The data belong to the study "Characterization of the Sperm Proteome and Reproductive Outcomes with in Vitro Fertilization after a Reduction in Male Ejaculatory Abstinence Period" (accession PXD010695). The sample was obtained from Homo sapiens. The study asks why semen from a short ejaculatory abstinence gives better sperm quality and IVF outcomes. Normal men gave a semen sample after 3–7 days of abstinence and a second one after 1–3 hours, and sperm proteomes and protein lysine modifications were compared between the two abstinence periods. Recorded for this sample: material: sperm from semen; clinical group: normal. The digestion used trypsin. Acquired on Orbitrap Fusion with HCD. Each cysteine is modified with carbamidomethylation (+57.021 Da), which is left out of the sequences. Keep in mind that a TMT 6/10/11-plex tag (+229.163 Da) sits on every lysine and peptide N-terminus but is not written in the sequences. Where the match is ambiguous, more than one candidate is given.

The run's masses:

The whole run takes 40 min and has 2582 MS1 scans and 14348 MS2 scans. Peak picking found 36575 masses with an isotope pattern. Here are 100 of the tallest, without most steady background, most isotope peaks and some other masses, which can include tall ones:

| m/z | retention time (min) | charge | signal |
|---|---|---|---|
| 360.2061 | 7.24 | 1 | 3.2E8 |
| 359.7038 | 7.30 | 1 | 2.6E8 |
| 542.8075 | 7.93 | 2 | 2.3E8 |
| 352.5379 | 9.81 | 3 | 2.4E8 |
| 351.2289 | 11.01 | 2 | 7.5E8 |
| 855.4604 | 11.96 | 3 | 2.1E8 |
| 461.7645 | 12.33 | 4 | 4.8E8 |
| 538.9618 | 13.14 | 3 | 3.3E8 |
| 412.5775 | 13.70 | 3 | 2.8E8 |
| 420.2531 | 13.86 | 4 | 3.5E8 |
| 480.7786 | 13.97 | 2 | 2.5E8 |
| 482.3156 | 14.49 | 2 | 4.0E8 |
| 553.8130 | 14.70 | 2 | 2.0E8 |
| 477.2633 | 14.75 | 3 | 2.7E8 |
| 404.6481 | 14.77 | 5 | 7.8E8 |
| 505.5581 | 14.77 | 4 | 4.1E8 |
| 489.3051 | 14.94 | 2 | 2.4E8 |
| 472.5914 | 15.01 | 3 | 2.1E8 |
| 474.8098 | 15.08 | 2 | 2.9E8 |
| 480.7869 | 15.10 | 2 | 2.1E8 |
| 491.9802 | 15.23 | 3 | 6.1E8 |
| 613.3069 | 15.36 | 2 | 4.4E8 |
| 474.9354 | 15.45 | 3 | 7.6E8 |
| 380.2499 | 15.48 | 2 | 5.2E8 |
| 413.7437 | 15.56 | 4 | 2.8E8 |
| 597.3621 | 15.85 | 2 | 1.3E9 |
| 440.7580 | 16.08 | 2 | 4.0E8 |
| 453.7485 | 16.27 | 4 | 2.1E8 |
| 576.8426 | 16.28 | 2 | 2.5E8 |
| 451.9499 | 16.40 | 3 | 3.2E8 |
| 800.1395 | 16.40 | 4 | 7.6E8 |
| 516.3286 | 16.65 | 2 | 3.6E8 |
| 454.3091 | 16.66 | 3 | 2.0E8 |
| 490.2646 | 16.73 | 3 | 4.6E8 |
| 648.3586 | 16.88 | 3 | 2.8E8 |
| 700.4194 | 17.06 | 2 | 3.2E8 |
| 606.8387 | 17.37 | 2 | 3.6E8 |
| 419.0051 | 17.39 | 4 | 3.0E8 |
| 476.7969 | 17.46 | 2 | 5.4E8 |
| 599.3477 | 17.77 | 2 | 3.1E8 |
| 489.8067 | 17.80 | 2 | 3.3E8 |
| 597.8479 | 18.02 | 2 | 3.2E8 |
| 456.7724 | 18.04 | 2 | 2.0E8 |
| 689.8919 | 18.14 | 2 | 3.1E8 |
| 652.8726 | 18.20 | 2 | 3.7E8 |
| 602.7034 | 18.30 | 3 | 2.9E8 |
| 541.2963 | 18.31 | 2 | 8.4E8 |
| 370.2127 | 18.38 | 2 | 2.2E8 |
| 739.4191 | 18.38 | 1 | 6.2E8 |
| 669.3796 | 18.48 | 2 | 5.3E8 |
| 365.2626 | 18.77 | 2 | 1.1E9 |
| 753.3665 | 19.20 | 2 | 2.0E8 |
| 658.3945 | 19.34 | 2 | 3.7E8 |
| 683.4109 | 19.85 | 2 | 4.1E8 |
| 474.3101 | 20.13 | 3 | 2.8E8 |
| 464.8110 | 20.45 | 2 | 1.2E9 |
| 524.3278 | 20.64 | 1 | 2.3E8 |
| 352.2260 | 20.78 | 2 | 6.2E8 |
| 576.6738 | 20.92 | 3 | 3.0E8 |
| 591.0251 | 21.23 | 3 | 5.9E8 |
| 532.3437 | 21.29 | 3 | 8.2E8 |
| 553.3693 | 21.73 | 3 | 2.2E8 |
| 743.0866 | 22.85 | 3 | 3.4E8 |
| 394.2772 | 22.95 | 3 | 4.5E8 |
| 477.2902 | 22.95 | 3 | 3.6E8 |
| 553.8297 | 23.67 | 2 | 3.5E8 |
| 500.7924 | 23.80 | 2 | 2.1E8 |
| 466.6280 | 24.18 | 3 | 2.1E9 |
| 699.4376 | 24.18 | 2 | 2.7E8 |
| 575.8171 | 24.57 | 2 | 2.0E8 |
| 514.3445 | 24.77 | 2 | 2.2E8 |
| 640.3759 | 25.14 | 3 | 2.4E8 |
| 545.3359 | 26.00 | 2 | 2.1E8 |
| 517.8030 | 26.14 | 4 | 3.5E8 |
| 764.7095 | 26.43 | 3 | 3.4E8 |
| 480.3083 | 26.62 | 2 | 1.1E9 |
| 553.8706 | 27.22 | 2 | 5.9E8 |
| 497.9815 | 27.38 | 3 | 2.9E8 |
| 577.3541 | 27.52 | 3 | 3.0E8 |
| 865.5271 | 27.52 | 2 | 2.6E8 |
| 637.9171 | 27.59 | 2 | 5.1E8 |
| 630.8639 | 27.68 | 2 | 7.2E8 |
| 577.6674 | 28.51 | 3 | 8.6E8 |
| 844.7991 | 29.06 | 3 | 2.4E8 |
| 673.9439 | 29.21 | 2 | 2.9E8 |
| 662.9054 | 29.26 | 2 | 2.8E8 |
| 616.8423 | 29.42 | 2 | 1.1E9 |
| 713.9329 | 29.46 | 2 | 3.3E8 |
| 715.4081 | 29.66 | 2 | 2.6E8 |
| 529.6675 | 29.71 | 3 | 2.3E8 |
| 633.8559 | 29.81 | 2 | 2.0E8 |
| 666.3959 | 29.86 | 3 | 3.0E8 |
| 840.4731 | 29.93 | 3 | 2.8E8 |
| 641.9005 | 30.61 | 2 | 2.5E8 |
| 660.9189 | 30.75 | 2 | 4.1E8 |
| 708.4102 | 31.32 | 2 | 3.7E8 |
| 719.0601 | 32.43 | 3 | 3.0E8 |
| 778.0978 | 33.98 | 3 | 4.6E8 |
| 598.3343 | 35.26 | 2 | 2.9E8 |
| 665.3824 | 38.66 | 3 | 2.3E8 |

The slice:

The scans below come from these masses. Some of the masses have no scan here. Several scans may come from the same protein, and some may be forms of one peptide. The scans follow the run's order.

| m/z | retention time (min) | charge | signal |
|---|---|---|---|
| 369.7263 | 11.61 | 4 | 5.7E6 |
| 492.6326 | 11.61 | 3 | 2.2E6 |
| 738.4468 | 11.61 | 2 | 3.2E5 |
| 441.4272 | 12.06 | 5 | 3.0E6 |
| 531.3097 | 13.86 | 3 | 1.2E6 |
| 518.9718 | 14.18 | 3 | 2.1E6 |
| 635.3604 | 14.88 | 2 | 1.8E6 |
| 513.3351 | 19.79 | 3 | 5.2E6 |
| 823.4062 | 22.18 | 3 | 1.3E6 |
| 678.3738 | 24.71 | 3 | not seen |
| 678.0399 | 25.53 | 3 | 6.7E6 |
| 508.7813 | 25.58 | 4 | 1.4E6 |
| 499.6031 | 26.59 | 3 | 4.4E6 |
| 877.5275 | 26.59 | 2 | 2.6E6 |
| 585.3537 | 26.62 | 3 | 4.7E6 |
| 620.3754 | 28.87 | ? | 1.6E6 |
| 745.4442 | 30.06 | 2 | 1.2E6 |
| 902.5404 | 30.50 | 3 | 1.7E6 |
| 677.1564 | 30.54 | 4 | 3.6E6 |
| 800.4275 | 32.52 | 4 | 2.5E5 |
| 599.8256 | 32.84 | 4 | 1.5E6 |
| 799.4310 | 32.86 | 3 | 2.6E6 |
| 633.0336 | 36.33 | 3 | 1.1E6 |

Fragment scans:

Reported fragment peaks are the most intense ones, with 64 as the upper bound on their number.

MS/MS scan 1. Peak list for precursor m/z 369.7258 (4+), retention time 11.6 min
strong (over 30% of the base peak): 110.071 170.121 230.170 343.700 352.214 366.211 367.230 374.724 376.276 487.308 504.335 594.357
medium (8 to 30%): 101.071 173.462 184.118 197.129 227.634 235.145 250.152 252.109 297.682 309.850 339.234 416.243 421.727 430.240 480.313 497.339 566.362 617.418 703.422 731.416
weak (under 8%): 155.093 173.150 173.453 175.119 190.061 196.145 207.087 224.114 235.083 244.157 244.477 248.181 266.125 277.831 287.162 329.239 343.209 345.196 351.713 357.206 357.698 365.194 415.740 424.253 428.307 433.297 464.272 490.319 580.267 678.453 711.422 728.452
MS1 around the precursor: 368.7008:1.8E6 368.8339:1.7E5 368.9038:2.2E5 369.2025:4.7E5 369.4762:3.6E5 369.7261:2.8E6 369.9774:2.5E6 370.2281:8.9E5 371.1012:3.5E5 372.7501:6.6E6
Top hit: HLNHQLQK, probability 99%
Peak assignments:
| m/z | ion |
|---|---|
| 101.071 | imm(Q) |
| 110.071 | imm(H) |
| 184.118 | b1++ |
| 224.114 | internal-NH-CO |
| 230.170 | tag ion |
| 244.157 | y2-NH3++ |
| 244.477 | b4+++ |
| 252.109 | internal-NH |
| 266.125 | internal-HQ |
| 287.162 | b5+++ |
| 297.682 | b3++ |
| 339.234 | a1 |
| 357.206 | b4-H2O++ |
| 357.698 | b4-NH3++ |
| 365.194 | internal-LNH |
| 366.211 | b4++ |
| 367.230 | b1 |
| 376.276 | y1 |
| 421.727 | b5-NH3++ |
| 430.240 | b5++ |
| 480.313 | b2 |
| 487.308 | y2-NH3 |
| 504.335 | y2 |
| 566.362 | a3 |
| 594.357 | b3 |
| 617.418 | y3 |
| 703.422 | a4 |
| 728.452 | y4-NH3 |
| 731.416 | b4 |

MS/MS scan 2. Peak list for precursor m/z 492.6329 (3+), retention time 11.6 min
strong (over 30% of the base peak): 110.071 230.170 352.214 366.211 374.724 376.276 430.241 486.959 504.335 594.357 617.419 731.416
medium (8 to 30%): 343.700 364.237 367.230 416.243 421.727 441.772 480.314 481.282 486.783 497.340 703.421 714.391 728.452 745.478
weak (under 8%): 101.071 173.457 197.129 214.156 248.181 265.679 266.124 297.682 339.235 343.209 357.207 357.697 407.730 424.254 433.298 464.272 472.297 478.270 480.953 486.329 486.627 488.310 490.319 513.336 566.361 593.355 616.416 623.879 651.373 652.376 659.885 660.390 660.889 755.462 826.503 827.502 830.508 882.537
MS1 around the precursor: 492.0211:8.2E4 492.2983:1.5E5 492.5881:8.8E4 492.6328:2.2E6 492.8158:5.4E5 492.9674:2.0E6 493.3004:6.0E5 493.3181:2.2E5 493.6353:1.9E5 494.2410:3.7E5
Same neutral mass as scan 1, in a different charge state and at about the same time. Shared peaks include scan 1's b3, b3++, b4, b4++, b5++, y1, y2 and y3.
Top hit: HLNHQLQK, probability 99%
Peak assignments:
| m/z | ion |
|---|---|
| 101.071 | imm(Q) |
| 110.071 | imm(H) |
| 230.170 | tag ion |
| 266.124 | internal-HQ |
| 297.682 | b3++ |
| 339.235 | a1 |
| 357.207 | b4-H2O++ |
| 357.697 | b4-NH3++ |
| 366.211 | b4++ |
| 367.230 | b1 |
| 376.276 | y1 |
| 421.727 | b5-NH3++ |
| 430.241 | b5++ |
| 441.772 | y5++ |
| 478.270 | b6-NH3++ |
| 480.314 | b2 |
| 486.627 | parent-H2O+++ |
| 486.783 | b6++ |
| 486.959 | parent-NH3+++ |
| 504.335 | y2 |
| 566.361 | a3 |
| 594.357 | b3 |
| 617.419 | y3 |
| 703.421 | a4 |
| 714.391 | b4-NH3 |
| 728.452 | y4-NH3 |
| 731.416 | b4 |
| 745.478 | y4 |
| 882.537 | y5 |

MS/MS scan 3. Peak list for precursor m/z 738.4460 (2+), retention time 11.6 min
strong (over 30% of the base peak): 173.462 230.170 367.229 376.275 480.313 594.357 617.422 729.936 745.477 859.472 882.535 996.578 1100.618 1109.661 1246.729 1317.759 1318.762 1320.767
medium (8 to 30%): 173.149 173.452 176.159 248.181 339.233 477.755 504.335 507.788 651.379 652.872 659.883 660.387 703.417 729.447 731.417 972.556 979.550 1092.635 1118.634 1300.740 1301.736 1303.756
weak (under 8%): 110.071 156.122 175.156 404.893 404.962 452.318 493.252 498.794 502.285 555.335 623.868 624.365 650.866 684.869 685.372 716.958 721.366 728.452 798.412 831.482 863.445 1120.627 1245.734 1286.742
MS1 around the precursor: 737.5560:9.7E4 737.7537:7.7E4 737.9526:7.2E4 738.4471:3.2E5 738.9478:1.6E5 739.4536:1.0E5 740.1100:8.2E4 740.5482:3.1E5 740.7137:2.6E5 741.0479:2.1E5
Same neutral mass as scan 2, in a different charge state and at about the same time. The peaks in common include that scan's b2, b3, b4, y1, y2, y3, y4 and y5.
Top hit: HLNHQLQK, probability 99%
Peak assignments:
| m/z | ion |
|---|---|
| 110.071 | imm(H) |
| 230.170 | tag ion |
| 339.233 | a1 |
| 367.229 | b1 |
| 376.275 | y1 |
| 452.318 | a2 |
| 480.313 | b2 |
| 493.252 | internal-LNHQ |
| 498.794 | y6++ |
| 504.335 | y2 |
| 555.335 | y7++ |
| 594.357 | b3 |
| 617.422 | y3 |
| 703.417 | a4 |
| 728.452 | y4-NH3 |
| 729.447 | parent-H2O++ |
| 729.936 | parent-NH3++ |
| 731.417 | b4 |
| 745.477 | y4 |
| 831.482 | a5 |
| 859.472 | b5 |
| 882.535 | y5 |
| 972.556 | b6 |
| 979.550 | y6-NH3 |
| 996.578 | y6 |
| 1092.635 | y7-NH3 |
| 1100.618 | b7 |
| 1109.661 | y7 |

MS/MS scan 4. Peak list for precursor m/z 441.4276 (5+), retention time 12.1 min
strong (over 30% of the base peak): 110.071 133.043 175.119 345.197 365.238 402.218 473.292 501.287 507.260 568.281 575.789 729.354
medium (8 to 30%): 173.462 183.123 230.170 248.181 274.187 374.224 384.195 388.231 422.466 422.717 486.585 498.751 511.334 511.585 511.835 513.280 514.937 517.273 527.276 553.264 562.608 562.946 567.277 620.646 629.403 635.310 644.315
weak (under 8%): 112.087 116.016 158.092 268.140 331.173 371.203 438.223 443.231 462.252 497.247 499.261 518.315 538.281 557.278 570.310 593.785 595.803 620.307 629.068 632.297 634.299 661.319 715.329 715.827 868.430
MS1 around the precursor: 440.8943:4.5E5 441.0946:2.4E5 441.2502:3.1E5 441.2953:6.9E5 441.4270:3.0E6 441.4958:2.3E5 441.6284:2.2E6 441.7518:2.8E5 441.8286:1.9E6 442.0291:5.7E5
Top hit: unassigned

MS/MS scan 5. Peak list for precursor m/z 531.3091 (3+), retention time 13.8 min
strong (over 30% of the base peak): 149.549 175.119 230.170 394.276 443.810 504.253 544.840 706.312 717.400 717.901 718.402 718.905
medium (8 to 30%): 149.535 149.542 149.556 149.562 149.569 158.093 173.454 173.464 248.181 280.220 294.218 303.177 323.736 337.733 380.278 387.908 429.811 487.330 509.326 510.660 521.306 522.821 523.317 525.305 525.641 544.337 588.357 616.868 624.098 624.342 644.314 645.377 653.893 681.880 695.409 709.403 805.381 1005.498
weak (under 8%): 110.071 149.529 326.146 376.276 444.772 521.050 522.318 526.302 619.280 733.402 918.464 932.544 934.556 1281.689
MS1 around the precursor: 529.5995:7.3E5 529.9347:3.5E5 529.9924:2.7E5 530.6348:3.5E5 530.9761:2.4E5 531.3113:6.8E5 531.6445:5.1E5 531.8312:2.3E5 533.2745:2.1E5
Top hit: KSLVSDSGGQR, probability 99%
Peak assignments:
| m/z | ion |
|---|---|
| 158.093 | y1-NH3 |
| 175.119 | y1 |
| 230.170 | tag ion |
| 294.218 | b1++ |
| 303.177 | y2 |
| 337.733 | b2++ |
| 394.276 | b3++ |
| 443.810 | b4++ |
| 487.330 | b5++ |
| 504.253 | y5 |
| 525.305 | parent-H2O+++ |
| 525.641 | parent-H2O+++ M+1 |
| 544.840 | b6++ |
| 588.357 | b7++ |
| 616.868 | b8++ |
| 619.280 | y6 |
| 645.377 | b9++ |
| 706.312 | y7 |
| 709.403 | b10++ |
| 805.381 | y8 |
| 918.464 | y9 |
| 1005.498 | y10 |

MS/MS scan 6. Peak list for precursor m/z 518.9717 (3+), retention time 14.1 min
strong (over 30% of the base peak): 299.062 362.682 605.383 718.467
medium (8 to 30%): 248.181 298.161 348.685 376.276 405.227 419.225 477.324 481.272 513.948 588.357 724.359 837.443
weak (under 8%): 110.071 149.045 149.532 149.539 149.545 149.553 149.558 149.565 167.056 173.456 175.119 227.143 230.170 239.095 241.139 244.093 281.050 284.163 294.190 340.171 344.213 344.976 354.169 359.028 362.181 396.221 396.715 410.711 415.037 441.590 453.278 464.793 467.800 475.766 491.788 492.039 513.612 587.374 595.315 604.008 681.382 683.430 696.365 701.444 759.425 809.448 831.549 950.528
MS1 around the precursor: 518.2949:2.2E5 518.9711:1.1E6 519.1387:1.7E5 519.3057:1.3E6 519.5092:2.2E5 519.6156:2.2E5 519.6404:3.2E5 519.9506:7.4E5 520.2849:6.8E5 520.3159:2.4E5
Top hit: NHNEIIQTK, probability 99%
Peak assignments:
| m/z | ion |
|---|---|
| 110.071 | imm(H) |
| 230.170 | tag ion |
| 241.139 | b2++ |
| 244.093 | internal-NE |
| 294.190 | y3-H2O++ |
| 298.161 | b3++ |
| 344.213 | b1 |
| 354.169 | b4-NH3++ |
| 362.682 | b4++ |
| 376.276 | y1 |
| 410.711 | b5-NH3++ |
| 419.225 | b5++ |
| 453.278 | a2 |
| 475.766 | b6++ |
| 477.324 | y2 |
| 481.272 | b2 |
| 587.374 | y3-H2O |
| 588.357 | y3-NH3 |
| 595.315 | b3 |
| 605.383 | y3 |
| 696.365 | a4 |
| 701.444 | y4-NH3 |
| 718.467 | y4 |
| 724.359 | b4 |
| 809.448 | a5 |
| 831.549 | y5 |
| 837.443 | b5 |
| 950.528 | b6 |

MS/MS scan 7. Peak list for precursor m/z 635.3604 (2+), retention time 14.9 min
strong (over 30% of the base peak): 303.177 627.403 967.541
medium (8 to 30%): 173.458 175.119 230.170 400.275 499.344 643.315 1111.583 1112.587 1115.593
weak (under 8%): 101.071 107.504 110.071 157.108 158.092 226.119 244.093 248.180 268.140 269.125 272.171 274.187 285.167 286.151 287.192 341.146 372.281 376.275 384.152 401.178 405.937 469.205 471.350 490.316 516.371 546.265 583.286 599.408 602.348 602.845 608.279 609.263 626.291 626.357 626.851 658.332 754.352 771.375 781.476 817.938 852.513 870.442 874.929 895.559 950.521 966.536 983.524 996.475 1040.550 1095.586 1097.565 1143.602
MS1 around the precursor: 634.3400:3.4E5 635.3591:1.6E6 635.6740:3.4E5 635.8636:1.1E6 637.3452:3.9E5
Top hit: GLVQPGADQR, probability 99%
Peak assignments:
| m/z | ion |
|---|---|
| 101.071 | imm(Q) |
| 157.108 | y1-H2O |
| 158.092 | y1-NH3 |
| 175.119 | y1 |
| 226.119 | internal-QP |
| 230.170 | tag ion |
| 244.093 | internal-DQ |
| 285.167 | y2-H2O |
| 286.151 | y2-NH3 |
| 287.192 | b1 |
| 303.177 | y2 |
| 341.146 | internal-PGAD |
| 372.281 | a2 |
| 400.275 | b2 |
| 401.178 | y3-NH3 |
| 469.205 | internal-PGADQ |
| 471.350 | a3 |
| 499.344 | b3 |
| 546.265 | y5 |
| 599.408 | a4 |
| 626.291 | y6-NH3 |
| 626.357 | parent-H2O++ |
| 626.851 | parent-NH3++ |
| 627.403 | b4 |
| 643.315 | y6 |
| 754.352 | y7-NH3 |
| 771.375 | y7 |
| 781.476 | b6 |
| 852.513 | b7 |
| 870.442 | y8 |
| 950.521 | b8-NH3 |
| 967.541 | b8 |
| 983.524 | y9 |

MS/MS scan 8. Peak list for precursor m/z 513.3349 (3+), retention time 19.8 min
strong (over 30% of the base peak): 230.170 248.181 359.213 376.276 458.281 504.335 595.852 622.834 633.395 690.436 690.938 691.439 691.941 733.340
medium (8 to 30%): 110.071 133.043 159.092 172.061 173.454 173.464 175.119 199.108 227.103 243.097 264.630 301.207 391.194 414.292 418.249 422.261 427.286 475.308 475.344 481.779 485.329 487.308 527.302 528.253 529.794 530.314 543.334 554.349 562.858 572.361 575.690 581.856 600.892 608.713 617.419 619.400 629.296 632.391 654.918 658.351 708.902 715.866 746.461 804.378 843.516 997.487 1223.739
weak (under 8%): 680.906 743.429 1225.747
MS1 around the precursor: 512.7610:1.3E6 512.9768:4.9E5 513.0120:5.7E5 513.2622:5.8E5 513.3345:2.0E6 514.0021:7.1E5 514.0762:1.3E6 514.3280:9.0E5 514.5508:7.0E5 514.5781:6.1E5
Top hit: AIEVYKK, probability 90%
Peak assignments:
| m/z | ion |
|---|---|
| 230.170 | tag ion |
| 301.207 | b1 |
| 376.276 | y1 |
| 414.292 | b2 |
| 543.334 | b3 |
| 554.349 | y5-NH3++ |
| 562.858 | y5++ |
| 619.400 | y6++ |

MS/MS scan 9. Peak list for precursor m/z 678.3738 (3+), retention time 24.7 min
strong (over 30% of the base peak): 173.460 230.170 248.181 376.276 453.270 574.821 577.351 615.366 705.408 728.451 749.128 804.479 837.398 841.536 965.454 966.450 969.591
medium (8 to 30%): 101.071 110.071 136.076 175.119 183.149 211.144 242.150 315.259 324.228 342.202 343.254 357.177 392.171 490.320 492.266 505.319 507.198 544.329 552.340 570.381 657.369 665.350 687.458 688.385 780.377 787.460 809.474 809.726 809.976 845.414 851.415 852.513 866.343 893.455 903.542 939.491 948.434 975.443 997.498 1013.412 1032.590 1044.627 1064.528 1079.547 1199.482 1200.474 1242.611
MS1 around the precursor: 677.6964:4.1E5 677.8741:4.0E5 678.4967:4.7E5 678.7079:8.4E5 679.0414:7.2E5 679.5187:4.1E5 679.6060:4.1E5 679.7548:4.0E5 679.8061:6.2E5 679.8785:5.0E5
Top hit: VQSAILQVQGDCEK, probability 99%
Peak assignments:
| m/z | ion |
|---|---|
| 101.071 | imm(Q) |
| 230.170 | tag ion |
| 376.276 | y1 |
| 505.319 | y2 |
| 544.329 | b3 |
| 615.366 | b4 |
| 665.350 | y3 |
| 728.451 | b5 |
| 780.377 | y4 |
| 837.398 | y5 |
| 841.536 | b6 |
| 948.434 | y6-NH3 |
| 965.454 | y6 |
| 969.591 | b7 |
| 1064.528 | y7 |
Probably mixed in: DFPFDDCGR, charge 2, m/z 679.30; its peaks: y1 175.119, y3 392.171, b2 492.266, y4 507.198, b5 851.415, y7 866.343, y8 1013.412

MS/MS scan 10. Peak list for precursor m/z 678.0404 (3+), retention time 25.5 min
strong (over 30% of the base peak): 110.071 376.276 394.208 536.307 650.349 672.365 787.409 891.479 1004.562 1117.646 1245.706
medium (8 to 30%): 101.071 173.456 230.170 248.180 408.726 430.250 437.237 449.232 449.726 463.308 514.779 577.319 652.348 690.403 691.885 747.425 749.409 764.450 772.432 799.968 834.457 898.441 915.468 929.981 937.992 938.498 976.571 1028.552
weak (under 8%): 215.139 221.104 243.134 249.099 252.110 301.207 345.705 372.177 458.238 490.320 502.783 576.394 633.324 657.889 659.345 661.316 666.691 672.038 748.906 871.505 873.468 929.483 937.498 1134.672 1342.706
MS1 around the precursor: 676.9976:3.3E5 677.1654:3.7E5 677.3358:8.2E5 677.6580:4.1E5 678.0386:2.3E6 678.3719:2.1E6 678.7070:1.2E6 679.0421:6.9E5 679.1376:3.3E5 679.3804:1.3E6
Top hit: AEFLGSGLLQHNCK, probability 99%
Peak assignments:
| m/z | ion |
|---|---|
| 101.071 | imm(Q) |
| 110.071 | imm(H) |
| 230.170 | tag ion |
| 252.110 | internal-HN |
| 301.207 | b1 |
| 376.276 | y1 |
| 394.208 | y4++ |
| 430.250 | b2 |
| 449.726 | y5-NH3++ |
| 458.238 | y5++ |
| 514.779 | y6++ |
| 536.307 | y2 |
| 577.319 | b3 |
| 633.324 | y3-NH3 |
| 650.349 | y3 |
| 672.038 | parent-H2O+++ |
| 672.365 | parent-NH3+++ |
| 690.403 | b4 |
| 691.885 | b11++ |
| 747.425 | b5 |
| 748.906 | b12++ |
| 749.409 | b12++ M+1 |
| 787.409 | y4 |
| 834.457 | b6 |
| 873.468 | b7-H2O |
| 891.479 | b7 |
| 898.441 | y5-NH3 |
| 915.468 | y5 |
| 976.571 | a8 |
| 1004.562 | b8 |
| 1028.552 | y6 |
| 1117.646 | b9 |
| 1245.706 | b10 |
| 1342.706 | y10 |

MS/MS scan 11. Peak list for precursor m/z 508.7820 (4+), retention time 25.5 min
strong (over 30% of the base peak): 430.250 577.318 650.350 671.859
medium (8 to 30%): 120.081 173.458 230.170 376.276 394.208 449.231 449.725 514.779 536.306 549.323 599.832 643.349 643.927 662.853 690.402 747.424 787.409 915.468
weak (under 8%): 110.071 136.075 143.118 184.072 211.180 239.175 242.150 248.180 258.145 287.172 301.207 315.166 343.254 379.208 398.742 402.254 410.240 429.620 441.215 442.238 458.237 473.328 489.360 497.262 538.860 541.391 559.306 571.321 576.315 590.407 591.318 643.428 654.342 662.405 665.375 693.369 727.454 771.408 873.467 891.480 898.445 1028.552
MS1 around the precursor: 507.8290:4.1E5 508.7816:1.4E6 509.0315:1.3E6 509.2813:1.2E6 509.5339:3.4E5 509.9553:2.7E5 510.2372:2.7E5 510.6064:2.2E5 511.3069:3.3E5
Same neutral mass as scan 10, at another charge and at about the same time. The peaks in common include that scan's y2, y3, y4, y4++, y5, y5++, y6 and y6++.
Top hit: AEFLGSGLLQHNCK, probability 99%
Peak assignments:
| m/z | ion |
|---|---|
| 110.071 | imm(H) |
| 120.081 | imm(F) |
| 230.170 | tag ion |
| 242.150 | internal-LQ |
| 258.145 | internal-LGS |
| 301.207 | b1 |
| 315.166 | internal-LGSG |
| 376.276 | y1 |
| 379.208 | internal-LQH |
| 394.208 | y4++ |
| 402.254 | a2 |
| 430.250 | b2 |
| 449.725 | y5-NH3++ |
| 458.237 | y5++ |
| 514.779 | y6++ |
| 536.306 | y2 |
| 549.323 | a3 |
| 559.306 | b3-H2O |
| 571.321 | y7++ |
| 577.318 | b3 |
| 591.318 | y8-NH3++ |
| 599.832 | y8++ |
| 643.349 | y9++ |
| 650.350 | y3 |
| 662.405 | a4 |
| 662.853 | y10-H2O++ |
| 671.859 | y10++ |
| 690.402 | b4 |
| 747.424 | b5 |
| 787.409 | y4 |
| 873.467 | b7-H2O |
| 891.480 | b7 |
| 898.445 | y5-NH3 |
| 915.468 | y5 |
| 1028.552 | y6 |

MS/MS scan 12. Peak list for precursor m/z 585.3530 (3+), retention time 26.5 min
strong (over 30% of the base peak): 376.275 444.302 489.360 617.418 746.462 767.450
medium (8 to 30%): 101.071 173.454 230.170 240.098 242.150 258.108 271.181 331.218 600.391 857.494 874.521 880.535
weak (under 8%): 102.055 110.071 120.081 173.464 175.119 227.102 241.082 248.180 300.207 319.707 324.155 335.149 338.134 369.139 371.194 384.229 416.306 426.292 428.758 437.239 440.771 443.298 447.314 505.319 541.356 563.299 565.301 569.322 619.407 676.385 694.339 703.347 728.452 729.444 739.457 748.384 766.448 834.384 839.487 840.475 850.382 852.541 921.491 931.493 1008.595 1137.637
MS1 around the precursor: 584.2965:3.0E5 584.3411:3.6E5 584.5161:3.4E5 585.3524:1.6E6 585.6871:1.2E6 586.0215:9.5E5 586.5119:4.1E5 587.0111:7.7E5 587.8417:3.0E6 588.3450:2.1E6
Top hit: TIPPELQEQLK, probability 99%
Peak assignments:
| m/z | ion |
|---|---|
| 101.071 | imm(Q) |
| 102.055 | imm(E) |
| 227.102 | internal-PE |
| 230.170 | tag ion |
| 240.098 | internal-QE-H2O |
| 242.150 | internal-LQ |
| 258.108 | internal-QE |
| 324.155 | internal-PPE |
| 331.218 | b1 |
| 371.194 | internal-ELQ |
| 376.275 | y1 |
| 416.306 | a2 |
| 426.292 | b2-H2O |
| 428.758 | y5-H2O++ |
| 437.239 | internal-IPPE |
| 444.302 | b2 |
| 489.360 | y2 |
| 541.356 | b3 |
| 565.301 | internal-PPELQ |
| 600.391 | y3-NH3 |
| 617.418 | y3 |
| 694.339 | internal-PPELQE |
| 728.452 | y4-H2O |
| 739.457 | a5 |
| 746.462 | y4 |
| 767.450 | b5 |
| 852.541 | a6 |
| 857.494 | y5-NH3 |
| 874.521 | y5 |
| 880.535 | b6 |
| 1008.595 | b7 |
| 1137.637 | b8 |

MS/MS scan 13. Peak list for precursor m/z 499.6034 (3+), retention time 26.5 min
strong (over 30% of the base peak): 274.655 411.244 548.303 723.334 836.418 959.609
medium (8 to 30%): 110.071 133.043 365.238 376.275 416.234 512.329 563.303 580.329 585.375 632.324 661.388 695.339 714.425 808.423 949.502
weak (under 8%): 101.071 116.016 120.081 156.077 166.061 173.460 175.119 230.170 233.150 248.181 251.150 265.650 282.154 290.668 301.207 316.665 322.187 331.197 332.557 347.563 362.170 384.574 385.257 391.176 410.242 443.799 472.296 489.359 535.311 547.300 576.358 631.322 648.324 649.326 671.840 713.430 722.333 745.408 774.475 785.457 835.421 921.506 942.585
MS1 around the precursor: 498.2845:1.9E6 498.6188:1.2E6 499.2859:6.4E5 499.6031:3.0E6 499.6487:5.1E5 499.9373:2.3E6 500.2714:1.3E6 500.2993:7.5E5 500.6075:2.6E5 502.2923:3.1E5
Top hit: unidentified

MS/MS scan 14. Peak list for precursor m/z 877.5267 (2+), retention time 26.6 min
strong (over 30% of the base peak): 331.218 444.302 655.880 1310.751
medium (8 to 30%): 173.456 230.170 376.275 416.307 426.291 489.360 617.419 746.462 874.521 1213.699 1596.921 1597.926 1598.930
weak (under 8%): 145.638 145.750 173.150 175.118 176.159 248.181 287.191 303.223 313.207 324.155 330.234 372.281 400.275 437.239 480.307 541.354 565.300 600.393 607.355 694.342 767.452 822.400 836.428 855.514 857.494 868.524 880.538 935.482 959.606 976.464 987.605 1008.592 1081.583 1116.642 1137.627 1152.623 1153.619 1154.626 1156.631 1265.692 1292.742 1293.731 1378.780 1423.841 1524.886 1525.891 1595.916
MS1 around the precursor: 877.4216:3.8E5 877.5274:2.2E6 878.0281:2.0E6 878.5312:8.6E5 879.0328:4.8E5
The same neutral mass as scan 12, in a different charge state and at about the same time. Recurring here: that scan's b6, b7, b8, y1, y2, y3, y4 and y5.
Top hit: TIPPELQEQLK, probability 99%
Peak assignments:
| m/z | ion |
|---|---|
| 230.170 | tag ion |
| 303.223 | a1 |
| 324.155 | internal-PPE |
| 331.218 | b1 |
| 376.275 | y1 |
| 416.307 | a2 |
| 426.291 | b2-H2O |
| 437.239 | internal-IPPE |
| 444.302 | b2 |
| 489.360 | y2 |
| 541.354 | b3 |
| 565.300 | internal-PPELQ |
| 600.393 | y3-NH3 |
| 607.355 | y8++ |
| 617.419 | y3 |
| 655.880 | y9++ |
| 694.342 | internal-PPELQE |
| 746.462 | y4 |
| 767.452 | b5 |
| 857.494 | y5-NH3 |
| 868.524 | parent-H2O++ |
| 874.521 | y5 |
| 880.538 | b6 |
| 987.605 | y6 |
| 1008.592 | b7 |
| 1116.642 | y7 |
| 1137.627 | b8 |
| 1213.699 | y8 |
| 1265.692 | b9 |
| 1292.742 | y9-H2O |
| 1293.731 | y9-NH3 |
| 1310.751 | y9 |
| 1378.780 | b10 |
| 1423.841 | y10 |

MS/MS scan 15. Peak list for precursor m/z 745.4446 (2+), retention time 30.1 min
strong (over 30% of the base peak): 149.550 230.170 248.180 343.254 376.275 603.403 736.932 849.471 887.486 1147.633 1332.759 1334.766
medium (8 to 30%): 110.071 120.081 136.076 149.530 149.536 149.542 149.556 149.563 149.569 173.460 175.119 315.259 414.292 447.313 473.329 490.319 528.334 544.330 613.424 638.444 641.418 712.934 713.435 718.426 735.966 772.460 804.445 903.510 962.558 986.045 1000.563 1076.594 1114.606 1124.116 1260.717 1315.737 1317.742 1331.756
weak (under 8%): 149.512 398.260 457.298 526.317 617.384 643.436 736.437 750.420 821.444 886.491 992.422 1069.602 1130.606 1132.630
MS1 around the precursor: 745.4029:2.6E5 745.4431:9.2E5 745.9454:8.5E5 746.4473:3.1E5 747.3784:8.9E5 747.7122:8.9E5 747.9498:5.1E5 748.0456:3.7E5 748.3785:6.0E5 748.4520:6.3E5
Top hit: LANIMDLNK, probability 99%
Peak assignments:
| m/z | ion |
|---|---|
| 230.170 | tag ion |
| 315.259 | a1 |
| 343.254 | b1 |
| 376.275 | y1 |
| 414.292 | b2 |
| 490.319 | y2 |
| 528.334 | b3 |
| 603.403 | y3 |
| 613.424 | a4 |
| 641.418 | b4 |
| 718.426 | y4 |
| 736.437 | parent-H2O++ |
| 736.932 | parent-NH3++ |
| 772.460 | b5 |
| 849.471 | y5 |
| 887.486 | b6 |
| 962.558 | y6 |
| 1000.563 | b7 |
| 1076.594 | y7 |
| 1114.606 | b8 |
| 1130.606 | y8-NH3 |
| 1147.633 | y8 |

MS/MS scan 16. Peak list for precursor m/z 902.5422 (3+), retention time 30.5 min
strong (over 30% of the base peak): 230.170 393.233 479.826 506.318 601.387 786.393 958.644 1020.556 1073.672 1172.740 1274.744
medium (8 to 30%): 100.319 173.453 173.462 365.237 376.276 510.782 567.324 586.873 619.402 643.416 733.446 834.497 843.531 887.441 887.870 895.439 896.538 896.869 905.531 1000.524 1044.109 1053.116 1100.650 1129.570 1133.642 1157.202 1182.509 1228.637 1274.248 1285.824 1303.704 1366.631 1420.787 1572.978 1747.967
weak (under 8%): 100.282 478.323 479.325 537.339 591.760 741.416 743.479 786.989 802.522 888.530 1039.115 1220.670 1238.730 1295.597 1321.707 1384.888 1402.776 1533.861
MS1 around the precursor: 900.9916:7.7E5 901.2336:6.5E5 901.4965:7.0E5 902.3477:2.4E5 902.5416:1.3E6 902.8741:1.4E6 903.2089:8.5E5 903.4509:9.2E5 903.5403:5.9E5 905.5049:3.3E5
Top hit: YIINTADISTVIVDKPQK, probability 99%
Peak assignments:
| m/z | ion |
|---|---|
| 230.170 | tag ion |
| 365.237 | a1 |
| 376.276 | y1 |
| 393.233 | b1 |
| 478.323 | a2 |
| 479.826 | y4++ |
| 506.318 | b2 |
| 537.339 | y5++ |
| 586.873 | y6++ |
| 601.387 | y3 |
| 619.402 | b3 |
| 643.416 | y7++ |
| 733.446 | b4 |
| 743.479 | y9++ |
| 786.989 | y10++ |
| 834.497 | b5 |
| 843.531 | y11++ |
| 896.538 | parent-H2O+++ |
| 896.869 | parent-NH3+++ |
| 905.531 | b6 |
| 958.644 | y4 |
| 1020.556 | b7 |
| 1044.109 | y15++ |
| 1053.116 | b15++ |
| 1073.672 | y5 |
| 1100.650 | y16++ |
| 1133.642 | b8 |
| 1157.202 | y17++ |
| 1172.740 | y6 |
| 1220.670 | b9 |
| 1285.824 | y7 |
| 1303.704 | b10-H2O |
| 1384.888 | y8 |
| 1402.776 | b11-H2O |
| 1420.787 | b11 |
| 1533.861 | b12 |
| 1572.978 | y10 |
| 1747.967 | b14 |

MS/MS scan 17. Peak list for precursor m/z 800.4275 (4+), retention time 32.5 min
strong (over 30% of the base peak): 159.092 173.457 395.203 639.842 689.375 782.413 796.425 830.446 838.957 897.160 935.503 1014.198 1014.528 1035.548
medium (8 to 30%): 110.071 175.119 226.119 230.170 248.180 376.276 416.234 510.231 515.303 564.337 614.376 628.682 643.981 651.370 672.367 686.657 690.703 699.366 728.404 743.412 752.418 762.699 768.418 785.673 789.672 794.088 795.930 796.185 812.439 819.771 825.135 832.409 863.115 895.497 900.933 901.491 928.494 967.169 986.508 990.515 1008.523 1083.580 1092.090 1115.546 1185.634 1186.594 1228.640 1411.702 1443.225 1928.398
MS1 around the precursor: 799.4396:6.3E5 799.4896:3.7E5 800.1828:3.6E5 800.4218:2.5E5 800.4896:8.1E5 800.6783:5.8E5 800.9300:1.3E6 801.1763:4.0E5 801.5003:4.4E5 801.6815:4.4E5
Top hit: ADVVESWIGEKENSLKTDDYGR, probability 99%
Peak assignments:
| m/z | ion |
|---|---|
| 159.092 | imm(W) |
| 175.119 | y1 |
| 230.170 | tag ion |
| 395.203 | y3 |
| 416.234 | b2 |
| 510.231 | y4 |
| 515.303 | b3 |
| 614.376 | b4 |
| 628.682 | y12+++ |
| 690.703 | y14+++ |
| 699.366 | y10++ |
| 743.412 | b5 |
| 795.930 | parent-H2O++++ |
| 796.185 | parent-H2O++++ M+1 |
| 812.439 | b6-H2O |
| 825.135 | b16+++ |
| 830.446 | b6 |
| 897.160 | b18+++ |
| 901.491 | b12++ |
| 928.494 | y20+++ |
| 935.503 | b19+++ |
| 1035.548 | y14++ |
| 1092.090 | y15++ |
| 1228.640 | y17++ |

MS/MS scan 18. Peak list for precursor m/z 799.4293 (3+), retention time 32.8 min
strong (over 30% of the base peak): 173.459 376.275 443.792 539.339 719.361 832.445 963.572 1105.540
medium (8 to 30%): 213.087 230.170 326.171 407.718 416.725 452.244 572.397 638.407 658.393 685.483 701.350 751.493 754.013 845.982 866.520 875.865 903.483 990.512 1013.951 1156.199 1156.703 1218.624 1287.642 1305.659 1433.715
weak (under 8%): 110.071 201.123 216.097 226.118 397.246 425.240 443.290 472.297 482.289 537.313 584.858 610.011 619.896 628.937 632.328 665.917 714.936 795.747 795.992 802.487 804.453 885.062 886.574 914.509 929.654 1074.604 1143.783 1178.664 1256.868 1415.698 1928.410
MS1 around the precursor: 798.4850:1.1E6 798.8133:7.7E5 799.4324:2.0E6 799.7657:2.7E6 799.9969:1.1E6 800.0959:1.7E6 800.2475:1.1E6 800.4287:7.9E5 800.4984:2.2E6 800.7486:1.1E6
Top hit: ELCSLASDLSQPDLVYK, probability 99%
Peak assignments:
| m/z | ion |
|---|---|
| 201.123 | internal-SL |
| 213.087 | internal-PD |
| 216.097 | internal-SQ |
| 226.118 | internal-QP |
| 230.170 | tag ion |
| 326.171 | internal-PDL |
| 376.275 | y1 |
| 425.240 | internal-PDLV |
| 472.297 | b2 |
| 482.289 | y6++ |
| 537.313 | y7-H2O++ |
| 539.339 | y2 |
| 632.328 | b3 |
| 638.407 | y3 |
| 701.350 | b4-H2O |
| 719.361 | b4 |
| 751.493 | y4 |
| 804.453 | a5 |
| 832.445 | b5 |
| 866.520 | y5 |
| 903.483 | b6 |
| 963.572 | y6 |
| 990.512 | b7 |
| 1074.604 | y7-NH3 |
| 1105.540 | b8 |
| 1178.664 | y8 |
| 1218.624 | b9 |
| 1287.642 | b10-H2O |
| 1305.659 | b10 |
| 1415.698 | b11-H2O |
| 1433.715 | b11 |

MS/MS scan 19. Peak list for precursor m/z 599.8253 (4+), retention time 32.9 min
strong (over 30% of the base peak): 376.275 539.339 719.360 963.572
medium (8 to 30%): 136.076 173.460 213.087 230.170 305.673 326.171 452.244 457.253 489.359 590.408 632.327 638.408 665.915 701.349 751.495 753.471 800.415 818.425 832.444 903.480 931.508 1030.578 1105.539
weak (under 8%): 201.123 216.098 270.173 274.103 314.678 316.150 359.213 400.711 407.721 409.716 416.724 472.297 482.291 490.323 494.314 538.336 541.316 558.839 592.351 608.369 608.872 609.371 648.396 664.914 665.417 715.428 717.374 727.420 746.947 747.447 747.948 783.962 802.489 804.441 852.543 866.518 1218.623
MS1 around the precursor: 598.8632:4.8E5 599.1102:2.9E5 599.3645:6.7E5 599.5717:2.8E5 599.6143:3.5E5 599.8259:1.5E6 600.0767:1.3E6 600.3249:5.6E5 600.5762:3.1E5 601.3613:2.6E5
Same neutral mass as scan 18, in a different charge state and at about the same time. Recurring here: that scan's b9, y1, y2, y3, y4, y5, y6 and y6++.
Top hit: ELCSLASDLSQPDLVYK, probability 99%
Peak assignments:
| m/z | ion |
|---|---|
| 136.076 | imm(Y) |
| 201.123 | internal-SL |
| 213.087 | internal-PD |
| 216.098 | internal-SQ |
| 230.170 | tag ion |
| 270.173 | y2++ |
| 274.103 | internal-ASD |
| 316.150 | internal-SDL |
| 326.171 | internal-PDL |
| 359.213 | b1 |
| 376.275 | y1 |
| 472.297 | b2 |
| 482.291 | y6++ |
| 539.339 | y2 |
| 632.327 | b3 |
| 638.408 | y3 |
| 701.349 | b4-H2O |
| 719.360 | b4 |
| 751.495 | y4 |
| 832.444 | b5 |
| 866.518 | y5 |
| 903.480 | b6 |
| 963.572 | y6 |
| 1105.539 | b8 |
| 1218.623 | b9 |

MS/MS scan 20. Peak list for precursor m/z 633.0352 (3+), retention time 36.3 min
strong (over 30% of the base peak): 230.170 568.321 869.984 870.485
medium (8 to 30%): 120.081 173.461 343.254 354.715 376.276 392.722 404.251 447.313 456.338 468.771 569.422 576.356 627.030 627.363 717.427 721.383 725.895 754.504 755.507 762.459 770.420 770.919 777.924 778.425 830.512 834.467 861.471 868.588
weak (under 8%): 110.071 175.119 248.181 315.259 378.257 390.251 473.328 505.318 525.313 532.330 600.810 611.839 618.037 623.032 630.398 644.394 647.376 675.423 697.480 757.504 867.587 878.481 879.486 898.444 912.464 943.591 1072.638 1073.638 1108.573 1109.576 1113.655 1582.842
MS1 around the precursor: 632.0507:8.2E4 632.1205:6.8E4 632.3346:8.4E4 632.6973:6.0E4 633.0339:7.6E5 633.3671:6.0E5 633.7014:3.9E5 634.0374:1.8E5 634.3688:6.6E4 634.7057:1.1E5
Top hit: LLLQGLMDSVEAK, carrying a sodium ion in place of a proton (+21.982 Da) at an undetermined site, probability 90%
Peak assignments:
| m/z | ion |
|---|---|
| 230.170 | tag ion |
| 315.259 | a1 |
| 343.254 | b1 |
| 376.276 | y1 |
| 447.313 | y2 |
| 456.338 | b2 |
| 569.422 | b3 |
| 576.356 | y3 |
| 600.810 | y9++ |
| 627.030 | parent-H2O+++ |
| 627.363 | parent-NH3+++ |
| 675.423 | y4 |
| 697.480 | b4 |
| 721.383 | y11++ |
| 754.504 | b5 |
| 762.459 | y5 |
| 777.924 | y12++ |
| 778.425 | y12++ M+1 |
| 867.587 | b6 |

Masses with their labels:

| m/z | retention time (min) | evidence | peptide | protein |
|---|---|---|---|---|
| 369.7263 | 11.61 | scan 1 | HLNHQLQK | CCDC39 |
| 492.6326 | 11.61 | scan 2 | HLNHQLQK | CCDC39 |
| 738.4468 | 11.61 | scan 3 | HLNHQLQK | CCDC39 |
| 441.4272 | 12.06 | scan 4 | not assigned | - |
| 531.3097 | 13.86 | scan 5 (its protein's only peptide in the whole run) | KSLVSDSGGQR | CCDC7 (rests on one peptide) |
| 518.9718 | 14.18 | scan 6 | NHNEIIQTK | CCDC39 |
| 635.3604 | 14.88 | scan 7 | GLVQPGADQR | QRICH2 |
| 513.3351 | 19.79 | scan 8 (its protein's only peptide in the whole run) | AIEVYKK | TXNRD3 (or a close relative) (rests on one peptide) |
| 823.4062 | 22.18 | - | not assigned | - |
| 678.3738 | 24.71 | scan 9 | VQSAILQVQGDCEK | QRICH2 |
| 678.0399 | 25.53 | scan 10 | AEFLGSGLLQHNCK | ACSL6 |
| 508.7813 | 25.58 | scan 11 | AEFLGSGLLQHNCK | ACSL6 |
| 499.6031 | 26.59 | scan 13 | not assigned | - |
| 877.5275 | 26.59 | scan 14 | TIPPELQEQLK | QRICH2 |
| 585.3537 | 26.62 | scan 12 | TIPPELQEQLK | QRICH2 |
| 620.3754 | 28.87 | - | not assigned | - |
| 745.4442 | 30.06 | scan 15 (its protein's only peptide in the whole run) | LANIMDLNK | PPEF1 (rests on one peptide) |
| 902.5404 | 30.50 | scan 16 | YIINTADISTVIVDKPQK | ACSL6 |
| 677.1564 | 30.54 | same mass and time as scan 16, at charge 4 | YIINTADISTVIVDKPQK | ACSL6 |
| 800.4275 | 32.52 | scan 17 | ADVVESWIGEKENSLKTDDYGR | SPTAN1 |
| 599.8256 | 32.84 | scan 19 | ELCSLASDLSQPDLVYK | ECPAS |
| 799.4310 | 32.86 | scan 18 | ELCSLASDLSQPDLVYK | ECPAS |
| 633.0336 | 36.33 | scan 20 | LLLQGLMDSVEAK plus a sodium ion in place of a proton (+21.982 Da), site not determined | ECPAS |

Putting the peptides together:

- Scans 1, 2, 3 and 6: 2 peptides of Coiled-coil domain-containing protein 39 (CCDC39, Q9UFE4). These scans cover residues 351-359 and 432-439 of its 941 residues.
- Scans 7, 9, 12 and 14: 3 peptides of Glutamine-rich protein 2 (QRICH2, Q9H0J4). These scans cover residues 423-432, 1075-1085 and 1263-1276 of its 1663 residues.
- Scans 10, 11 and 16: 2 peptides of Long-chain-fatty-acid--CoA ligase 6 (ACSL6, Q9UKU0). These scans cover residues 130-143 and 188-205 of its 697 residues.
- Scans 18, 19 and 20: 2 peptides of Proteasome adapter and scaffold protein ECM29 (ECPAS, Q5VYK3). These scans cover residues 880-892 and 1068-1084 of its 1845 residues.